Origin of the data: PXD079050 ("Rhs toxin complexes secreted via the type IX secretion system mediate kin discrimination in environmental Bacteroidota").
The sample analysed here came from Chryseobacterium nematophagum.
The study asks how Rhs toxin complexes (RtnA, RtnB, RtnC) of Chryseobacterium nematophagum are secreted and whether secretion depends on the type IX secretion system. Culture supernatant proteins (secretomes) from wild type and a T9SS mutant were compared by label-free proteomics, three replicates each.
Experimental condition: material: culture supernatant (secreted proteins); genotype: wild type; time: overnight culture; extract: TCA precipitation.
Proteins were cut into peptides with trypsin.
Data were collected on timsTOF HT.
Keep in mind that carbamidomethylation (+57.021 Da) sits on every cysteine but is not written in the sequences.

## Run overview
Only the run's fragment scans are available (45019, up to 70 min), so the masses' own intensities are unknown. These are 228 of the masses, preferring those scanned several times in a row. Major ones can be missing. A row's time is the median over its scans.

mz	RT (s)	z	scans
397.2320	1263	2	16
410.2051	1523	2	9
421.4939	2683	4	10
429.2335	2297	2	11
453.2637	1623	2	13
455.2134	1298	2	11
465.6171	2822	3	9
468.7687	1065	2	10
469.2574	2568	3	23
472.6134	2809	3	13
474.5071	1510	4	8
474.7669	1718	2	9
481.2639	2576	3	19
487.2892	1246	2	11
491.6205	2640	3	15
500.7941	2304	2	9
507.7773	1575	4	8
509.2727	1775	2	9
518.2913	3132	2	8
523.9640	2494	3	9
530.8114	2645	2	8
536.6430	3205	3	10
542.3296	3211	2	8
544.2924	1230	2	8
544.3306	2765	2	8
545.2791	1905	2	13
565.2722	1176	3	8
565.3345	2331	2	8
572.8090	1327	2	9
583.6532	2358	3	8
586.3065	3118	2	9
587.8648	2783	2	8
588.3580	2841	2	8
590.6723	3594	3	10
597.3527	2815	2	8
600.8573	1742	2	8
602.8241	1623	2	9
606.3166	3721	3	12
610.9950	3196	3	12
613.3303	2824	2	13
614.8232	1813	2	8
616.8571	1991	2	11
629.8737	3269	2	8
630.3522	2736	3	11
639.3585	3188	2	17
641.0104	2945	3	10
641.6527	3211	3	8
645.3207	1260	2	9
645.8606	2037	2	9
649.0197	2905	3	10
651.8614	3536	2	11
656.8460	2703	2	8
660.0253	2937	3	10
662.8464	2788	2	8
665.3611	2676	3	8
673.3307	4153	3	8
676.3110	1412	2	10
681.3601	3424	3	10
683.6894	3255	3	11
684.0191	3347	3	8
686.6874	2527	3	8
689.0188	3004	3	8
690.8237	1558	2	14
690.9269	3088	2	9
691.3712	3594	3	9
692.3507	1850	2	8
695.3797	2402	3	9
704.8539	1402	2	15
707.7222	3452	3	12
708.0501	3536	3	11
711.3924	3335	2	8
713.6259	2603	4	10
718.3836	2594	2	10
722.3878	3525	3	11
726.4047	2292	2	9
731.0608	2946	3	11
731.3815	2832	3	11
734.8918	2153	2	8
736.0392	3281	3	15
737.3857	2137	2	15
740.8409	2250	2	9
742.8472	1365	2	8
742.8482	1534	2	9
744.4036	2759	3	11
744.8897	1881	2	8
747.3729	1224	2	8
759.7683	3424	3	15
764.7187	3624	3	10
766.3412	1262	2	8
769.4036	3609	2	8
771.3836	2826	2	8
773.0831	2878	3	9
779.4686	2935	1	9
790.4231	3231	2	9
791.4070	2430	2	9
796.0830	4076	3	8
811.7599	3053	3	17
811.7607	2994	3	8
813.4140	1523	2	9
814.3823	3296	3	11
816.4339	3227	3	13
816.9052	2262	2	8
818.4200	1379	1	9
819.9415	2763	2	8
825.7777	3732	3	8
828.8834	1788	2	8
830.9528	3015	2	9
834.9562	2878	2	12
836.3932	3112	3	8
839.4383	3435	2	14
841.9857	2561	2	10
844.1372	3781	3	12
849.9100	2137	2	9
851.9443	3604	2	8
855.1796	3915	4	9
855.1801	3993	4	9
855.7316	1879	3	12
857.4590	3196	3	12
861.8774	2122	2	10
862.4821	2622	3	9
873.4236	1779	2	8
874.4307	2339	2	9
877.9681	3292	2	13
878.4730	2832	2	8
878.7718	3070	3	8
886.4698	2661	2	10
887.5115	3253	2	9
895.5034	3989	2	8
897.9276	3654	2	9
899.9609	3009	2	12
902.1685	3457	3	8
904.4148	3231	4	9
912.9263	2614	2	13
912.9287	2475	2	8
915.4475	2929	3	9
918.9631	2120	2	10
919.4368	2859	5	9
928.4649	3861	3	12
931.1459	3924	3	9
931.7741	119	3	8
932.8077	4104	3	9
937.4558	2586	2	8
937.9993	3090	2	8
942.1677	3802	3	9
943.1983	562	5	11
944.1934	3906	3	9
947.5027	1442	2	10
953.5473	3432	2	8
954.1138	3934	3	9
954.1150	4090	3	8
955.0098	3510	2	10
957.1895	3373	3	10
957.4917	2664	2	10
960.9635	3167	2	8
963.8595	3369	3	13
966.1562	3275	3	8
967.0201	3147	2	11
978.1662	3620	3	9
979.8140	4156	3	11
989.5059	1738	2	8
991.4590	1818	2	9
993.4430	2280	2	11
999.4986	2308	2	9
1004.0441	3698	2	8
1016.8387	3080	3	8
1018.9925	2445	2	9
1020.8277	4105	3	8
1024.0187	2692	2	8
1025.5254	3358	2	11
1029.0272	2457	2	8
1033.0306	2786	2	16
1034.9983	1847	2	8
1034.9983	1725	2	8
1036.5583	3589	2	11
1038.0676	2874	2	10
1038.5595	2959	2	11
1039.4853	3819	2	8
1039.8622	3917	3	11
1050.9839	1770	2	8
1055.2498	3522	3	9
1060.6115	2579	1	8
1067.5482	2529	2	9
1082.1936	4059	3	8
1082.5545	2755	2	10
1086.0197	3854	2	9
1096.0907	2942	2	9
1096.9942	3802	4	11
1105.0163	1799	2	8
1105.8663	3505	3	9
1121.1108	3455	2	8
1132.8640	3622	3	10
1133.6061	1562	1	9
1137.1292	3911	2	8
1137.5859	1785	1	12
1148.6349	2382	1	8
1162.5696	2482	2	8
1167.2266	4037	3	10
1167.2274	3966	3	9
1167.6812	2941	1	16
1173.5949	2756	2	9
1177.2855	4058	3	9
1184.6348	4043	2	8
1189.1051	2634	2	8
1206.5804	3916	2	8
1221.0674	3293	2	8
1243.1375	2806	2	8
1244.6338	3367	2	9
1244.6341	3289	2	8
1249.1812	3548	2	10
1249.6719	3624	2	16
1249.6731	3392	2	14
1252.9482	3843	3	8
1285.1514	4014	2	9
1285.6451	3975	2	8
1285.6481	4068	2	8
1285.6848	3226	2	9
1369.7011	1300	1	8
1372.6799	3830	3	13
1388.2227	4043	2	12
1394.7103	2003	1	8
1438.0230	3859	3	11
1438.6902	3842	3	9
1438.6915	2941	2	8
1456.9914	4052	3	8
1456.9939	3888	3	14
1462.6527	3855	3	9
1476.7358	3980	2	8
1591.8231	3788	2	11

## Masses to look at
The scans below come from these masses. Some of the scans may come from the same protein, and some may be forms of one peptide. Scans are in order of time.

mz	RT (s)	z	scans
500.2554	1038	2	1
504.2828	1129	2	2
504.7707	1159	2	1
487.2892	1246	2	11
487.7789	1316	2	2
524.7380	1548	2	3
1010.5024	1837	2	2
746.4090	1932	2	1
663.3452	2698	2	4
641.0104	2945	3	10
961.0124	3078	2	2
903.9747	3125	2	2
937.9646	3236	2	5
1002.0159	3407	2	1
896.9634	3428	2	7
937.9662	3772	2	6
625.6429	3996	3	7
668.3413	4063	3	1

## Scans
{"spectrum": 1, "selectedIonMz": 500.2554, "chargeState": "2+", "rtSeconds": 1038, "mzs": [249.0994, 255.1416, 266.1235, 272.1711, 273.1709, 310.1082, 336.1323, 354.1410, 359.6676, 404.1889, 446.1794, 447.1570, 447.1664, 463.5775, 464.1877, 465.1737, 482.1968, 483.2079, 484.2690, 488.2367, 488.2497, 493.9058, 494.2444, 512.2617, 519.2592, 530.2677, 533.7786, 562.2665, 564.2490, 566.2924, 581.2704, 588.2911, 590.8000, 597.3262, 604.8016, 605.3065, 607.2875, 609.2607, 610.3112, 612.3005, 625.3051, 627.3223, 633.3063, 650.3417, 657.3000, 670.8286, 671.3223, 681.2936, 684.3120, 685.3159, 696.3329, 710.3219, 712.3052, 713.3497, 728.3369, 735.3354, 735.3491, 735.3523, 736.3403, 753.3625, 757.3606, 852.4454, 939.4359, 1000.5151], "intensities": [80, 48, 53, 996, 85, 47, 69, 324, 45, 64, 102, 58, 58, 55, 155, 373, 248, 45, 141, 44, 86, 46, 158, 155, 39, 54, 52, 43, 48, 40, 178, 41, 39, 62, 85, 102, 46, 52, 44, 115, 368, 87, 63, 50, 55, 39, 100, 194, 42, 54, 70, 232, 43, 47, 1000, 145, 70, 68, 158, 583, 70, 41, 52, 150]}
Peptide: FVQHTDPR
Certainty: near certain, 99%
Not ruled out: nothing close
From: NAD-dependent epimerase/dehydratase family protein (D1632_06615, A0A3M7L951)
Peaks accounted for:
272.17,y2
488.25,y4
625.31,y5
753.36,y6
512.26,b4
728.34,b6
255.14,y2-17
607.29,y5-18
735.35,y6-18
736.34,y6-17
494.24,b4-18
710.32,b6-18
404.19,b7-18(2+)
484.27,a4
266.12,QH internal
336.13,HTD-18 internal
354.14,HTD internal
482.20,QHTD internal

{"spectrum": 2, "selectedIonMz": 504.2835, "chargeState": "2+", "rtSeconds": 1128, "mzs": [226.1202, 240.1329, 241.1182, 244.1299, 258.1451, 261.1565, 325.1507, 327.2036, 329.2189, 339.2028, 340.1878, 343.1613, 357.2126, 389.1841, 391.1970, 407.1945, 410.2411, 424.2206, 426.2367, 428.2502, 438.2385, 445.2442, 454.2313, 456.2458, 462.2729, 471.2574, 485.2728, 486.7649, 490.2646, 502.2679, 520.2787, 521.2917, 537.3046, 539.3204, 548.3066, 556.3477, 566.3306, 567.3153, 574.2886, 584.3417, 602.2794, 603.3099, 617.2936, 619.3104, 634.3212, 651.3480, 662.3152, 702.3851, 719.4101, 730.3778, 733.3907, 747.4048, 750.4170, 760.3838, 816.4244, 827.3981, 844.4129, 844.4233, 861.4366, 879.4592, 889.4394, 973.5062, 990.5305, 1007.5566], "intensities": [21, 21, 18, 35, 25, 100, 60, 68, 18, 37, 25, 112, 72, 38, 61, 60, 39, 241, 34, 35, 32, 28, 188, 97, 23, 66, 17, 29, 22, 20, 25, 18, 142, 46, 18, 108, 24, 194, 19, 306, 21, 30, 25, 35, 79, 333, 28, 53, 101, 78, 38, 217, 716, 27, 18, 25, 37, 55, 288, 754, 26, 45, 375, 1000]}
Peptide: KEVNLYNK
Certainty: near certain, 99%
Not ruled out: nothing close
From: DUF4403 family protein (D1632_02545, A0A3M7LI18)
Peaks accounted for:
261.16,y2
424.22,y3
537.30,y4
651.35,y5
750.42,y6
879.46,y7
258.15,b2
357.21,b3
471.26,b4
584.34,b5
747.40,b6
244.13,y2-17
407.19,y3-17
520.28,y4-17
634.32,y5-17
733.39,y6-17
240.13,b2-18
241.12,b2-17
339.20,b3-18
340.19,b3-17
454.23,b4-17
566.33,b5-18
567.32,b5-17
730.38,b6-17
844.42,b7-17
329.22,a3
556.35,a5
719.41,a6
1007.56,prec
325.15,EVN-18 internal
327.20,VNL internal
343.16,EVN internal
391.20,NLY internal
456.25,EVNL internal
490.26,VNLY internal

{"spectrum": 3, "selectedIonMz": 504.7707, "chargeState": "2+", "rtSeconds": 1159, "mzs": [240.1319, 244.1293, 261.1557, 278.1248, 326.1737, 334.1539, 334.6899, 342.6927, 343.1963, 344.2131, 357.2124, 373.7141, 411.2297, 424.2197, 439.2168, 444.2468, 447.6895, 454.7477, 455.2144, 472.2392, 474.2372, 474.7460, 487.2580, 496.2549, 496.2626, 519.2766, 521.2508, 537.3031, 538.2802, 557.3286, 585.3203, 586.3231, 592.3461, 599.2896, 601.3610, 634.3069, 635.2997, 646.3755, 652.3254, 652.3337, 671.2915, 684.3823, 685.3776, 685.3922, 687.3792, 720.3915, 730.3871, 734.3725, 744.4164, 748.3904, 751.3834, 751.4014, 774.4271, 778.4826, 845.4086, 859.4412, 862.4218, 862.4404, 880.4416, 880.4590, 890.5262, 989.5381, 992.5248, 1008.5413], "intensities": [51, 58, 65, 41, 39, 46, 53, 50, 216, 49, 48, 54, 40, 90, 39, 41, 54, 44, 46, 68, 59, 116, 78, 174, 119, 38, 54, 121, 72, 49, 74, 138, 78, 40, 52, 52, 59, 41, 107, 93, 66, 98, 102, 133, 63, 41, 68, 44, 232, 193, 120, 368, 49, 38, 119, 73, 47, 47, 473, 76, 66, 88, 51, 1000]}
Relative to scan 2, the neutral mass is about 0.97 Da heavier. Recurring here: scan 2's b3, y2, y3 and y4. Moved by the same mass: that scan's b4 to 472.24, b5 to 585.32, b6 to 748.39, y5 to 652.33, y6 to 751.40.
Peptide: KEVN[+0.9840]LYNK
Certainty: near certain, 99%
Not ruled out: nothing close
From: DUF4403 family protein (D1632_02545, A0A3M7LI18)
Peaks accounted for:
261.16,y2
424.22,y3
537.30,y4
652.33,y5
751.40,y6
880.44,y7
357.21,b3
472.24,b4
585.32,b5
748.39,b6
862.42,b7
244.13,y2-17
635.30,y5-17
734.37,y6-17
240.13,b2-18
455.21,b4-17
730.39,b6-18
845.41,b7-17
444.25,a4
557.33,a5
720.39,a6
496.25,prec-17(2+)
1008.54,prec

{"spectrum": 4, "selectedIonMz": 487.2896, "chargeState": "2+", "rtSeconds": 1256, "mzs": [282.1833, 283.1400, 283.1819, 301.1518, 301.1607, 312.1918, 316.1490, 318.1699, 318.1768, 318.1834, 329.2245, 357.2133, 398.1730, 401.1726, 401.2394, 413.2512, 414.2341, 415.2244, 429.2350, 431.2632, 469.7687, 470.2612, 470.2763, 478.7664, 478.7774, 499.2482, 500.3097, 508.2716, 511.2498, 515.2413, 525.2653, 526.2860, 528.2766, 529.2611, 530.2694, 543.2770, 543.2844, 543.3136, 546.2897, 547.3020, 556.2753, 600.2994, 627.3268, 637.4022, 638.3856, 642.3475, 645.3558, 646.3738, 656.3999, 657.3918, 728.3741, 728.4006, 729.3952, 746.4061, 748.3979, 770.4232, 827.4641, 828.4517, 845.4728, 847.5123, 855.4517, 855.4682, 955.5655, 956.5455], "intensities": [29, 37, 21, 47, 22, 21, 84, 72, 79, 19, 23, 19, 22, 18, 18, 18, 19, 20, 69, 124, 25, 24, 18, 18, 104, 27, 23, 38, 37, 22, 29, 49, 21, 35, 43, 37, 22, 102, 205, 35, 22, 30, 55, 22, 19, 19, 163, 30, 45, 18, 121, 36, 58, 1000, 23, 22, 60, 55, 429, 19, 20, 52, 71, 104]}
Peptide: KVTVDINGK
Certainty: near certain, 99%
Not ruled out: nothing close
From: DUF4403 family protein (D1632_02545, A0A3M7LI18)
Peaks accounted for:
318.18,y3
431.26,y4
546.29,y5
645.36,y6
746.41,y7
845.47,y8
329.22,b3
543.31,b5
656.40,b6
827.46,b8
414.23,b8(2+)
301.15,y3-17
413.25,y4-18
528.28,y5-18
529.26,y5-17
728.40,y7-18
828.45,y8-17
312.19,b3-17
526.29,b5-17
638.39,b6-18
478.78,prec-17(2+)
316.15,TVD internal
429.24,TVDI internal

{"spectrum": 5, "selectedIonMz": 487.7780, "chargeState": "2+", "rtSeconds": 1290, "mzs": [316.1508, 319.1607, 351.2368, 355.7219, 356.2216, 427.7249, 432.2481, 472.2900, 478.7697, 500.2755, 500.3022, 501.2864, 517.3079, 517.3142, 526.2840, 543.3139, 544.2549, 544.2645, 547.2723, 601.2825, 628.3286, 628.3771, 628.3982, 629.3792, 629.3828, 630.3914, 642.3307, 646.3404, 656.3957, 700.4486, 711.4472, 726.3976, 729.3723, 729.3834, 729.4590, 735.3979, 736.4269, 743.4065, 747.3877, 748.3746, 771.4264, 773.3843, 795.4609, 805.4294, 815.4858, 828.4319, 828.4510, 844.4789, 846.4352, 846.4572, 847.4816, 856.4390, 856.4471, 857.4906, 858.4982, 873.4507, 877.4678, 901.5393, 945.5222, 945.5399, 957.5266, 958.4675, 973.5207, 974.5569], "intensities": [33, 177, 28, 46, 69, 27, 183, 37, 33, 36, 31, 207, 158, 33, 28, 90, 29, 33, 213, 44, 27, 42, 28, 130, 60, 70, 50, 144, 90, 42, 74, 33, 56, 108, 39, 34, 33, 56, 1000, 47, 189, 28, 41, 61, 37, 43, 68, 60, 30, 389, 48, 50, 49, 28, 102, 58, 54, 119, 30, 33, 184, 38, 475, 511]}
Relative to scan 4, this peptide measures about 0.98 Da heavier. Recurring here: that scan's b5 and b6. Shifted by that mass: scan 4's b8 to 828.45, y3 to 319.16, y4 to 432.25, y5 to 547.27, y6 to 646.34.
Peptide: KVTVDIN[+0.9840]GK
Certainty: near certain, 99%
Not ruled out: nothing close
From: DUF4403 family protein (D1632_02545, A0A3M7LI18)
Peaks accounted for:
319.16,y3
432.25,y4
547.27,y5
646.34,y6
747.39,y7
846.46,y8
543.31,b5
656.40,b6
771.43,b7
828.45,b8
628.33,y6-18
729.37,y7-18
526.28,b5-17
478.77,prec-18(2+)
974.56,prec
316.15,TVD internal

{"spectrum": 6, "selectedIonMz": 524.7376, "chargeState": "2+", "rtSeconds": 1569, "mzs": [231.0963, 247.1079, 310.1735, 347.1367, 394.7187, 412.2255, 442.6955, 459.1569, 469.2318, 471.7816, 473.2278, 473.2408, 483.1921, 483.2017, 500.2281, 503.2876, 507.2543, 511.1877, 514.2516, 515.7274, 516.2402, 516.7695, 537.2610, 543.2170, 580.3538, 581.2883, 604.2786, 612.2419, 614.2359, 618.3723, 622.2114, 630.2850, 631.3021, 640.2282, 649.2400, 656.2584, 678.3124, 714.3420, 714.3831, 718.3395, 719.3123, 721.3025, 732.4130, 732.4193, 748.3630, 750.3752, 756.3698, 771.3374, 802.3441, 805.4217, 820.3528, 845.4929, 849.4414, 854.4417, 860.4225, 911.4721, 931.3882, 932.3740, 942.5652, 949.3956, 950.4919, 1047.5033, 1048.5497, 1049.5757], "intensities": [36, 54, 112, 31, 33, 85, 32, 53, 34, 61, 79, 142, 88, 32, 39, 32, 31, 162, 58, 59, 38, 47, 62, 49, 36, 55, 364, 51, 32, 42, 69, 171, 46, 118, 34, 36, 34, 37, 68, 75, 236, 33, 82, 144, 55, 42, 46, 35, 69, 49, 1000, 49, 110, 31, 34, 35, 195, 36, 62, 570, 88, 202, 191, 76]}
Peptide: VETDMYYK
Certainty: near certain, 99%
Not ruled out: nothing close
From: DUF4403 family protein (D1632_02545, A0A3M7LI18)
Peaks accounted for:
310.17,y2
473.24,y3
604.28,y4
719.31,y5
820.35,y6
949.40,y7
802.34,y6-18
931.39,y7-18
932.37,y7-17
515.73,prec-18(2+)
231.10,ET internal
511.19,TDMY internal

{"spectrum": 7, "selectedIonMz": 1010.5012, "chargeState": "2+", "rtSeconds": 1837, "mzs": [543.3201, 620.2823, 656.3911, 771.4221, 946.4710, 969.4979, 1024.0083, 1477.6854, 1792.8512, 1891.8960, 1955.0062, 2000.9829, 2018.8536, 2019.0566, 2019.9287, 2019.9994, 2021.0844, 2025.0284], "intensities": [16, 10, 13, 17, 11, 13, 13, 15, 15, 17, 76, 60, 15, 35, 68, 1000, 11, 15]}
Compared with scan 5, this peptide measures about 1045.45 Da heavier. Recurring here: scan 5's b5, b6 and b7. Moved by the same mass: that scan's y4 to 1477.69 (y12 here), y7 to 1792.85 (y15 here), y8 to 1891.90 (y16 here).
Peptide: KVTVDIN[+0.9840]GKVETDM[+15.9949]YYK
Certainty: very likely, 90%
Not ruled out: nothing close
From: DUF4403 family protein (D1632_02545, A0A3M7LI18)
Peaks accounted for:
620.28,y4
1477.69,y12
1792.85,y15
1891.90,y16
946.47,y16(2+)
543.32,b5
656.39,b6
771.42,b7
2020.00,prec

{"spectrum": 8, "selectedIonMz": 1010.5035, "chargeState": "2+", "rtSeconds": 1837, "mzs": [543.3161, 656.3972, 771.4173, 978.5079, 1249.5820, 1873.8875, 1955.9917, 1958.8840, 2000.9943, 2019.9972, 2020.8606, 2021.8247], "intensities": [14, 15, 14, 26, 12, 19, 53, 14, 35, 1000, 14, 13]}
The same precursor as scan 7 and at about the same time. The peaks in common include that scan's b5, b6 and b7.
Peptide: KVTVDIN[+0.9840]GKVETDM[+15.9949]YYK
Certainty: very likely, 90%
Not ruled out: nothing close
From: DUF4403 family protein (D1632_02545, A0A3M7LI18)
Peaks accounted for:
1249.58,y10
543.32,b5
656.40,b6
771.42,b7
1873.89,b16
2020.00,prec

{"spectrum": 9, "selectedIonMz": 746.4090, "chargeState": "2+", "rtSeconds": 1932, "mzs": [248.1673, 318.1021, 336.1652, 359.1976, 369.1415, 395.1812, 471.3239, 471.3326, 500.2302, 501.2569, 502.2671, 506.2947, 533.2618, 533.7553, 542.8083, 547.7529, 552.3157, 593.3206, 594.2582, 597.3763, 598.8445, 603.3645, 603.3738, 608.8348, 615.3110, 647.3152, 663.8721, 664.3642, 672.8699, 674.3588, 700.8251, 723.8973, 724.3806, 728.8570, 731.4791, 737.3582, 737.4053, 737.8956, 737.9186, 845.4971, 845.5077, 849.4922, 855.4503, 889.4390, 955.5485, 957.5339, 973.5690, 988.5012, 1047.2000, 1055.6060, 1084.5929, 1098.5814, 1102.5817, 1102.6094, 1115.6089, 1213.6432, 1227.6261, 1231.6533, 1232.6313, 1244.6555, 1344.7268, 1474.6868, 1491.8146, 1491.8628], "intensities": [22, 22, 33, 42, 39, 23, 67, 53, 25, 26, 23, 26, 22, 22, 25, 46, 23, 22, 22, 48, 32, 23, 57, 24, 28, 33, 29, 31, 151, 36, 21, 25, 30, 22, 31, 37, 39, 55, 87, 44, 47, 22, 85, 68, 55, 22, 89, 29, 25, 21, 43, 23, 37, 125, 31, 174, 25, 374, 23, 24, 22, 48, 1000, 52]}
Peptide: FLEQ[+0.9840]QNKLLETK
Certainty: near certain, 98%
Not ruled out: nothing close
Peaks accounted for:
603.37,y5
731.48,y6
845.51,y7
973.57,y8
1102.61,y9
1231.65,y10
1344.73,y11
672.87,y11(2+)
647.32,b5
889.44,b7
1115.61,b9
1244.66,b10
359.20,y3-18
955.55,y8-18
1084.59,y9-18
542.81,y9-18(2+)
1213.64,y10-18
663.87,y11-18(2+)
664.36,y11-17(2+)
1098.58,b9-17
1227.63,b10-17
737.41,prec-18(2+)
737.90,prec-17(2+)
1491.81,prec

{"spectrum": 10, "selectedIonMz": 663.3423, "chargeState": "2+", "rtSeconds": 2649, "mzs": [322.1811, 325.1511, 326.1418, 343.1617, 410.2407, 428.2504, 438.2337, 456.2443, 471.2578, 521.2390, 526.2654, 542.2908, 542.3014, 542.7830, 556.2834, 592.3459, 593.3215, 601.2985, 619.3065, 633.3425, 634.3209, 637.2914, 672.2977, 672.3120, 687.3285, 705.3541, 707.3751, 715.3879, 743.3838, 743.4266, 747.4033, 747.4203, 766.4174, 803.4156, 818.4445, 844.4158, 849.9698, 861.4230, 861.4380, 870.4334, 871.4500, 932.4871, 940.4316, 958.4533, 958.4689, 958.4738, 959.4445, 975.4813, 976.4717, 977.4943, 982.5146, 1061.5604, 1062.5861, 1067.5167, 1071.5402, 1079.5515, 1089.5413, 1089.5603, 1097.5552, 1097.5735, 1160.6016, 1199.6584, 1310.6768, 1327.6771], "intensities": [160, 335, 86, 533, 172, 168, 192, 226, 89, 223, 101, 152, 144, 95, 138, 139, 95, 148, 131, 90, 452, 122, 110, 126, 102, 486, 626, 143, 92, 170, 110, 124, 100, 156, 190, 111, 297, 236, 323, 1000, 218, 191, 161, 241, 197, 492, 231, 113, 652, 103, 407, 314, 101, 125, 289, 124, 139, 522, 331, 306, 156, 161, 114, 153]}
Peptide: EVNLYN[+0.9840]KNLAF
Certainty: toss-up, 60%
Not ruled out: EVNLYNKN[+0.9840]LAF [long shot, 35%]
From: DUF4403 family protein (D1632_02545, A0A3M7LI18)
Peaks accounted for under the best match:
592.35,y5
707.38,y6
870.43,y7
1097.56,y9
343.16,b3
456.24,b4
619.31,b5
976.47,b8
1089.56,b9
1160.60,b10
325.15,b3-18
438.23,b4-18
601.30,b5-18
844.42,b7-18
958.47,b8-18
959.44,b8-17
1071.54,b9-18
428.25,a4
1061.56,a9
471.26,N[+0.9840]KNL internal
521.24,YN[+0.9840]KN internal

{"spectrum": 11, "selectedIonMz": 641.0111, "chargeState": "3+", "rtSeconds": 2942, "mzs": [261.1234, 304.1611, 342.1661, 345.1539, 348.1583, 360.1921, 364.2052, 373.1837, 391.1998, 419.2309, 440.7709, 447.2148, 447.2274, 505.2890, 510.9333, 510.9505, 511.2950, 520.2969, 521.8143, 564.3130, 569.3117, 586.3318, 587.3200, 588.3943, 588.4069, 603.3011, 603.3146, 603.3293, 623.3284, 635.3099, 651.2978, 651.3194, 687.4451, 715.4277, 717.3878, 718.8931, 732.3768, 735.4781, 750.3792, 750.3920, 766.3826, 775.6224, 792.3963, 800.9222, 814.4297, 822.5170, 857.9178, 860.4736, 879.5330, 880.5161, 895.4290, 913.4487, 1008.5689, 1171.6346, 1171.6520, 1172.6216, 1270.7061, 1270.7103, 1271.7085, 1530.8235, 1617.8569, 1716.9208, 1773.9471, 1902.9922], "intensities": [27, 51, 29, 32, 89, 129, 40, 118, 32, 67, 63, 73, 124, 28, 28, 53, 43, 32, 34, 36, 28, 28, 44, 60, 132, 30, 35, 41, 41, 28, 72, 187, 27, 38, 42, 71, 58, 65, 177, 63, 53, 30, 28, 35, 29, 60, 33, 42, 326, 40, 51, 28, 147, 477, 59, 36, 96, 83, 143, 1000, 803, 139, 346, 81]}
Peptide: FGVSPYVYEGSFSLLKK
Certainty: near certain, 99%
Not ruled out: nothing close
From: DUF4403 family protein (D1632_02545, A0A3M7LI18)
Peaks accounted for:
588.41,y5
735.48,y6
822.52,y7
879.53,y8
1008.57,y9
1171.63,y10
586.33,y10(2+)
1270.71,y11
717.39,y12(2+)
1530.82,y13
1617.86,y14
1716.92,y15
1773.95,y16
304.16,b3
391.20,b4
651.32,b6
750.38,b7
913.45,b8
800.92,y14-17(2+)
373.18,b4-18
732.38,b7-18
895.43,b8-18
261.12,PY internal
348.16,SPY internal
360.19,PYV internal
447.23,VSPY internal
1271.71,y11 M+1

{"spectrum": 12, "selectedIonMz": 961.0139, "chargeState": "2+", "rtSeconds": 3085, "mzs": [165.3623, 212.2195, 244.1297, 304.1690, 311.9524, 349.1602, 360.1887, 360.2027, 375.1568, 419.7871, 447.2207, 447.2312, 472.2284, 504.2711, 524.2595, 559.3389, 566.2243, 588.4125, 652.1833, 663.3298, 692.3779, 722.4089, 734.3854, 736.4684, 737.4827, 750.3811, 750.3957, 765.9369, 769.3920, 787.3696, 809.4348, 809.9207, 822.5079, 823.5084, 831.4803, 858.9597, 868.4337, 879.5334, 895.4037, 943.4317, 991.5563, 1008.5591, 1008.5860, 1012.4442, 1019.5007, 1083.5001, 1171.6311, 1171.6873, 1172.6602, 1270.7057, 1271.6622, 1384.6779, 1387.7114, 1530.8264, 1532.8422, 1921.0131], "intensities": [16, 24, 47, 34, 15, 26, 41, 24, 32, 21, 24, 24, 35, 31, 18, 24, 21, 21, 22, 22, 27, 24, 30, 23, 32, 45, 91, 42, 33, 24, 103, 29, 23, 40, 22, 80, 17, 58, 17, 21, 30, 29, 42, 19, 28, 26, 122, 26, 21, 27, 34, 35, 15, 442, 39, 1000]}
The same neutral mass as scan 11, in a different charge state, but 2 min later. Shared peaks include scan 11's b7, y5, y7, y8, y9, y10, y11 and y13.
Peptide: FGVSPYVYEGSFSLLKK
Certainty: near certain, 99%
Not ruled out: nothing close
From: DUF4403 family protein (D1632_02545, A0A3M7LI18)
Peaks accounted for:
588.41,y5
822.51,y7
879.53,y8
1008.56,y9
1171.63,y10
1270.71,y11
1530.83,y13
809.43,y14(2+)
858.96,y15(2+)
304.17,b3
750.38,b7
991.56,y9-17
1921.01,prec
244.13,GVS internal
447.22,VSPY internal

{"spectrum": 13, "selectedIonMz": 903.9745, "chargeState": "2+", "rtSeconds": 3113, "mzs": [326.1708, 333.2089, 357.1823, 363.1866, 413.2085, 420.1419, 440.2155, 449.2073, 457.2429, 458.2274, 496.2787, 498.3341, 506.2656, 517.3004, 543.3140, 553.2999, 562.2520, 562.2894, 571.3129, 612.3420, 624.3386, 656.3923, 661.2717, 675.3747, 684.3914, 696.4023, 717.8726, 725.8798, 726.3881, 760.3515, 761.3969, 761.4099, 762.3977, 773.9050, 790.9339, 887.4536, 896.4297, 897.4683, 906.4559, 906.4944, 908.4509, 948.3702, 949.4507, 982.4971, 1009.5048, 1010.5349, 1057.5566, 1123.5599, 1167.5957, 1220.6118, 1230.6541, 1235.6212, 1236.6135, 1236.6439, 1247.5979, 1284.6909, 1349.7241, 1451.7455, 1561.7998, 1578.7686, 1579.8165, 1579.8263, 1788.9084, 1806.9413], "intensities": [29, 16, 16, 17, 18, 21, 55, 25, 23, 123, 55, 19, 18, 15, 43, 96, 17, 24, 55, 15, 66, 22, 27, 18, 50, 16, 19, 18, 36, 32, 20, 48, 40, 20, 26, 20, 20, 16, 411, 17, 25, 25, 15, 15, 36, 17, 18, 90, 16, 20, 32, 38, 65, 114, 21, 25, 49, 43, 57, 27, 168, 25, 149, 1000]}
Peptide: IIDYAVEELTNITGQK
Certainty: toss-up, 60%
Not ruled out: nothing close
From: Large ribosomal subunit protein uL5 (rplE, A0A3M7TB94), if the peptide is right
Peaks accounted for:
761.41,y7
675.37,b6
1284.69,y12-18
1806.94,prec

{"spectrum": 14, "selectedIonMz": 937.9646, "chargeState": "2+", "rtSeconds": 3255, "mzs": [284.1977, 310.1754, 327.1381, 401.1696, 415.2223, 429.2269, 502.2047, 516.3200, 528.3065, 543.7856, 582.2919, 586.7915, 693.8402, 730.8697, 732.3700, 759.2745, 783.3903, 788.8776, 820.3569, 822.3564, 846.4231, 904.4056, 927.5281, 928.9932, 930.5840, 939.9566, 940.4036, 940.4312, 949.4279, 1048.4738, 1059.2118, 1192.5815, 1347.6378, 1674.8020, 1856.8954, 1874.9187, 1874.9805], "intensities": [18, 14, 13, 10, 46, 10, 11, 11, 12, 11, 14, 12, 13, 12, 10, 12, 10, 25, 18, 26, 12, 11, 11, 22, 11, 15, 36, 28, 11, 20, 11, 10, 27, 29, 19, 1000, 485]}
Peptide: VTVDINGKVETDMYYK
Certainty: very likely, 90%
Not ruled out: nothing close
From: DUF4403 family protein (D1632_02545, A0A3M7LI18)
Peaks accounted for:
310.18,y2
820.36,y6
1048.47,y8
1347.64,y11
730.87,y12(2+)
1674.80,y14
415.22,b4
528.31,b5
783.39,b14(2+)

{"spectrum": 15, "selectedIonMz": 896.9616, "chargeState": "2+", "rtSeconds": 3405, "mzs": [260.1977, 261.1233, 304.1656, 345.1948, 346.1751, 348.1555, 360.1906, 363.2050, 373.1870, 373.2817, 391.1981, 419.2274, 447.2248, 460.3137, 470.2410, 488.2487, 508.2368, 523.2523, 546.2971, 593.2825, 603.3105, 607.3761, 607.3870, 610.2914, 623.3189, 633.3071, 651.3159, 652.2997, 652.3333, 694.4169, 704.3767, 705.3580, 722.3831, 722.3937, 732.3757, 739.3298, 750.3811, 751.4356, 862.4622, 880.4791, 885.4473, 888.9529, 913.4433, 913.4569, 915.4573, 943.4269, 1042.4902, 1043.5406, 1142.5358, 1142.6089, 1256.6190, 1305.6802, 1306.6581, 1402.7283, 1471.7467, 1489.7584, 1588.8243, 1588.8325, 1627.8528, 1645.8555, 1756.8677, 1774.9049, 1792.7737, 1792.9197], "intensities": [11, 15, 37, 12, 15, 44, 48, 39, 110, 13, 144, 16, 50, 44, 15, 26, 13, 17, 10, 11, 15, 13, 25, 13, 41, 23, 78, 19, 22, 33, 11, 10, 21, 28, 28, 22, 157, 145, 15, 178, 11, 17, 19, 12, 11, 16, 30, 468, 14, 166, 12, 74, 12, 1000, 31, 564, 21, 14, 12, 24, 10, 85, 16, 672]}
Relative to scan 11, the neutral mass is about 128.10 Da lighter. The peaks in common include scan 11's b3, b4, b6, b7 and b8. Moved by the same mass: scan 11's y5 to 460.31 (y4 here), y6 to 607.38 (y5 here), y7 to 694.42 (y6 here), y8 to 751.44 (y7 here), y9 to 880.48 (y8 here).
Peptide: FGVSPYVYEGSFSLLK
Certainty: near certain, 99%
Not ruled out: nothing close
From: DUF4403 family protein (D1632_02545, A0A3M7LI18)
Peaks accounted for:
260.20,y2
373.28,y3
460.31,y4
607.38,y5
694.42,y6
751.44,y7
880.48,y8
1043.54,y9
1142.61,y10
1305.68,y11
1402.73,y12
1489.76,y13
1588.82,y14
1645.86,y15
304.17,b3
391.20,b4
488.25,b5
651.32,b6
750.38,b7
913.44,b8
1042.49,b9
862.46,y8-18
1471.75,y13-18
1627.85,y15-18
373.19,b4-18
470.24,b5-18
633.31,b6-18
732.38,b7-18
363.21,a4
623.32,a6
722.38,a7
885.45,a8
1792.92,prec
261.12,PY internal
348.16,SPY internal
360.19,PYV internal
447.22,VSPY internal
523.25,PYVY internal
652.30,PYVYE internal

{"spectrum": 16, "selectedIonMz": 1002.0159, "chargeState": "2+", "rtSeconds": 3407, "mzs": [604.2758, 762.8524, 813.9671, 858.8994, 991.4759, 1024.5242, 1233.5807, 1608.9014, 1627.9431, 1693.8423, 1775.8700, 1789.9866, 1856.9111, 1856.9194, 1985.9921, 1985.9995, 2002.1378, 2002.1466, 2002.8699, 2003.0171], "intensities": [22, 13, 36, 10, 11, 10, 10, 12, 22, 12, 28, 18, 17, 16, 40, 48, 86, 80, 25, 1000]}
Peptide: KVTVDINGKVETDMYYK
Certainty: very likely, 90%
Not ruled out: nothing close
From: DUF4403 family protein (D1632_02545, A0A3M7LI18)
Peaks accounted for:
604.28,y4
1233.58,y10
1775.87,y15
1693.84,b15
1856.91,b16
2003.02,prec

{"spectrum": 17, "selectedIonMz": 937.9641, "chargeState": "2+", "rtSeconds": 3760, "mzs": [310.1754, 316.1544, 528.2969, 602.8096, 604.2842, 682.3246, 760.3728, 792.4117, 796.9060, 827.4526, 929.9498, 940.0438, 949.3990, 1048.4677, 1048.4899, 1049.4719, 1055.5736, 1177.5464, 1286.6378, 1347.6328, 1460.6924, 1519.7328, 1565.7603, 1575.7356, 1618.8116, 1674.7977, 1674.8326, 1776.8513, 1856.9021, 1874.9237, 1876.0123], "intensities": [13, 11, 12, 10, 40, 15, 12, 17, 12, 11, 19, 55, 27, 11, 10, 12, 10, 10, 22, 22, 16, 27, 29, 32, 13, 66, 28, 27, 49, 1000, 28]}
Same precursor as scan 14, but 8 min later. Recurring here: that scan's b5, y2, y8, y11 and y14.
Peptide: VTVDINGKVETDMYYK
Certainty: near certain, 99%
Not ruled out: nothing close
From: DUF4403 family protein (D1632_02545, A0A3M7LI18)
Peaks accounted for:
310.18,y2
604.28,y4
949.40,y7
1048.47,y8
1347.63,y11
1460.69,y12
1575.74,y13
1674.80,y14
528.30,b5
827.45,b8
1055.57,b10
1565.76,b14
1874.92,prec
1049.47,y8 M+1

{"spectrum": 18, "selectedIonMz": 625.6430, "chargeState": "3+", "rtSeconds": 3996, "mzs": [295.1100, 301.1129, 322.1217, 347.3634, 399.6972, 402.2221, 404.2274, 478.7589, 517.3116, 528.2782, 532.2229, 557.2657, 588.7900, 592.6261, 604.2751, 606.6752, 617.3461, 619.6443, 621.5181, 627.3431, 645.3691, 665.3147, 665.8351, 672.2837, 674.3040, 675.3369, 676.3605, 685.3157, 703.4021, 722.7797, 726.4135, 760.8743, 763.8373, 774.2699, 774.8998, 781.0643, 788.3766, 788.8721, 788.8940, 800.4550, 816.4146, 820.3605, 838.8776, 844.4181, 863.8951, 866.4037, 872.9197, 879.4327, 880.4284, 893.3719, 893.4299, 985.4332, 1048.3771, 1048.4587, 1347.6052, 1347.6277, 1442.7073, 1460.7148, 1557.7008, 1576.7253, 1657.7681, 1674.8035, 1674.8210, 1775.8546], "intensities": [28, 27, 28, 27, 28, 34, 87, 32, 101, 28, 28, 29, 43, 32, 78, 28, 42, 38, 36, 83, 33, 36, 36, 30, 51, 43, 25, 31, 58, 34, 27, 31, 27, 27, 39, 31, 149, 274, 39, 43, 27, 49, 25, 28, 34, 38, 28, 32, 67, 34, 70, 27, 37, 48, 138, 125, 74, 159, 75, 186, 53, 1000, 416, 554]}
Same neutral mass as scan 17, at another charge, but 4 min later. Shared peaks include scan 17's y4, y8, y11, y12 and y14.
Peptide: VTVDINGKVETDMYYK
Certainty: near certain, 99%
Not ruled out: nothing close
From: DUF4403 family protein (D1632_02545, A0A3M7LI18)
Peaks accounted for:
604.28,y4
820.36,y6
1048.46,y8
588.79,y9(2+)
1347.63,y11
674.30,y11(2+)
1460.71,y12
788.38,y13(2+)
1674.80,y14
1775.85,y15
592.63,y15(3+)
665.31,y11-18(2+)
1442.71,y12-18
1557.70,y13-18
1657.77,y14-17
879.43,y15-18(2+)
619.64,prec-18(3+)
295.11,MY internal
788.87,y13(2+) M+1

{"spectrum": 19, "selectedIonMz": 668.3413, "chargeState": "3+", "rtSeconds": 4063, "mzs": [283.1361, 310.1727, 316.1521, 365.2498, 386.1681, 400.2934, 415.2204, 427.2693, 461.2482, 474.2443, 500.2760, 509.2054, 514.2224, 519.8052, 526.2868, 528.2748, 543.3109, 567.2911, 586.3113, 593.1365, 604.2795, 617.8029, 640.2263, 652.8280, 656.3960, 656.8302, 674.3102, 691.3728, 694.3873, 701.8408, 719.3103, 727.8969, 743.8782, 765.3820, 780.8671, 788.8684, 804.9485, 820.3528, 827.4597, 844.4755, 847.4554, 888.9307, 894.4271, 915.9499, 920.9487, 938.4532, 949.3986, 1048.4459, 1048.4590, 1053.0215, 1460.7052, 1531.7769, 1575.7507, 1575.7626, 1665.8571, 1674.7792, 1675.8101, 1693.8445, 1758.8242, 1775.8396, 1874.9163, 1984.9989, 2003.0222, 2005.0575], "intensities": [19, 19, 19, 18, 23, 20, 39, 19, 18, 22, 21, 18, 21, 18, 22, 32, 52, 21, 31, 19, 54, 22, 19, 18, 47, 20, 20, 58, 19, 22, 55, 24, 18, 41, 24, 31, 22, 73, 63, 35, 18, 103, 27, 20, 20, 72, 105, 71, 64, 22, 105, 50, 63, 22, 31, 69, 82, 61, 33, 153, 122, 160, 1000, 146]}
Same neutral mass as scan 16, in a different charge state, but 11 min later. Shared peaks include that scan's b15, y4 and y15.
Peptide: KVTVDINGKVETDMYYK
Certainty: near certain, 99%
Not ruled out: nothing close
From: DUF4403 family protein (D1632_02545, A0A3M7LI18)
Peaks accounted for:
310.17,y2
604.28,y4
719.31,y5
820.35,y6
949.40,y7
1048.46,y8
674.31,y11(2+)
1460.71,y12
1575.75,y13
1674.78,y14
1775.84,y15
1874.92,y16
543.31,b5
656.40,b6
827.46,b8
1693.84,b15
1758.82,y15-17
526.29,b5-17
691.37,b13-18(2+)
1675.81,b15-18
1665.86,a15
2003.02,prec
316.15,TVD internal
415.22,VTVD internal

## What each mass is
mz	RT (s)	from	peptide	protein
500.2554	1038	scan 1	FVQHTDPR	NAD-dependent epimerase/dehydratase family protein (A0A3M7L951)
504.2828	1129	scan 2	KEVNLYNK	DUF4403 family protein (A0A3M7LI18)
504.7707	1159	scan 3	KEVN[+0.9840]LYNK	DUF4403 family protein (A0A3M7LI18)
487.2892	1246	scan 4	KVTVDINGK	DUF4403 family protein (A0A3M7LI18)
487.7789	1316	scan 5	KVTVDIN[+0.9840]GK	DUF4403 family protein (A0A3M7LI18)
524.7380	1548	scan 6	VETDMYYK	DUF4403 family protein (A0A3M7LI18)
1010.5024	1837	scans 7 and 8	KVTVDIN[+0.9840]GKVETDM[+15.9949]YYK	DUF4403 family protein (A0A3M7LI18)
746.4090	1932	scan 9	FLEQ[+0.9840]QNKLLETK	-
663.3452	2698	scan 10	EVNLYN[+0.9840]KNLAF (site uncertain)	DUF4403 family protein (A0A3M7LI18)
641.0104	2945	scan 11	FGVSPYVYEGSFSLLKK	DUF4403 family protein (A0A3M7LI18)
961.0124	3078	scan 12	FGVSPYVYEGSFSLLKK	DUF4403 family protein (A0A3M7LI18)
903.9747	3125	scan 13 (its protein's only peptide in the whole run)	IIDYAVEELTNITGQK (uncertain)	rplE, if the peptide is right (rests on one peptide)
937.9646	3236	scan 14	VTVDINGKVETDMYYK	DUF4403 family protein (A0A3M7LI18)
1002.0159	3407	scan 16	KVTVDINGKVETDMYYK	DUF4403 family protein (A0A3M7LI18)
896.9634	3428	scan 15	FGVSPYVYEGSFSLLK	DUF4403 family protein (A0A3M7LI18)
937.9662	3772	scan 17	VTVDINGKVETDMYYK	DUF4403 family protein (A0A3M7LI18)
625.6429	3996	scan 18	VTVDINGKVETDMYYK	DUF4403 family protein (A0A3M7LI18)
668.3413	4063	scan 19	KVTVDINGKVETDMYYK	DUF4403 family protein (A0A3M7LI18)

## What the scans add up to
- Scans 2, 3, 4, 5, 6, 7, 8, 10, 11, 12, 14, 15, 16, 17, 18 and 19: 8 peptides of DUF4403 family protein (D1632_02545, A0A3M7LI18). These scans cover residues 399-443 of its 443 residues.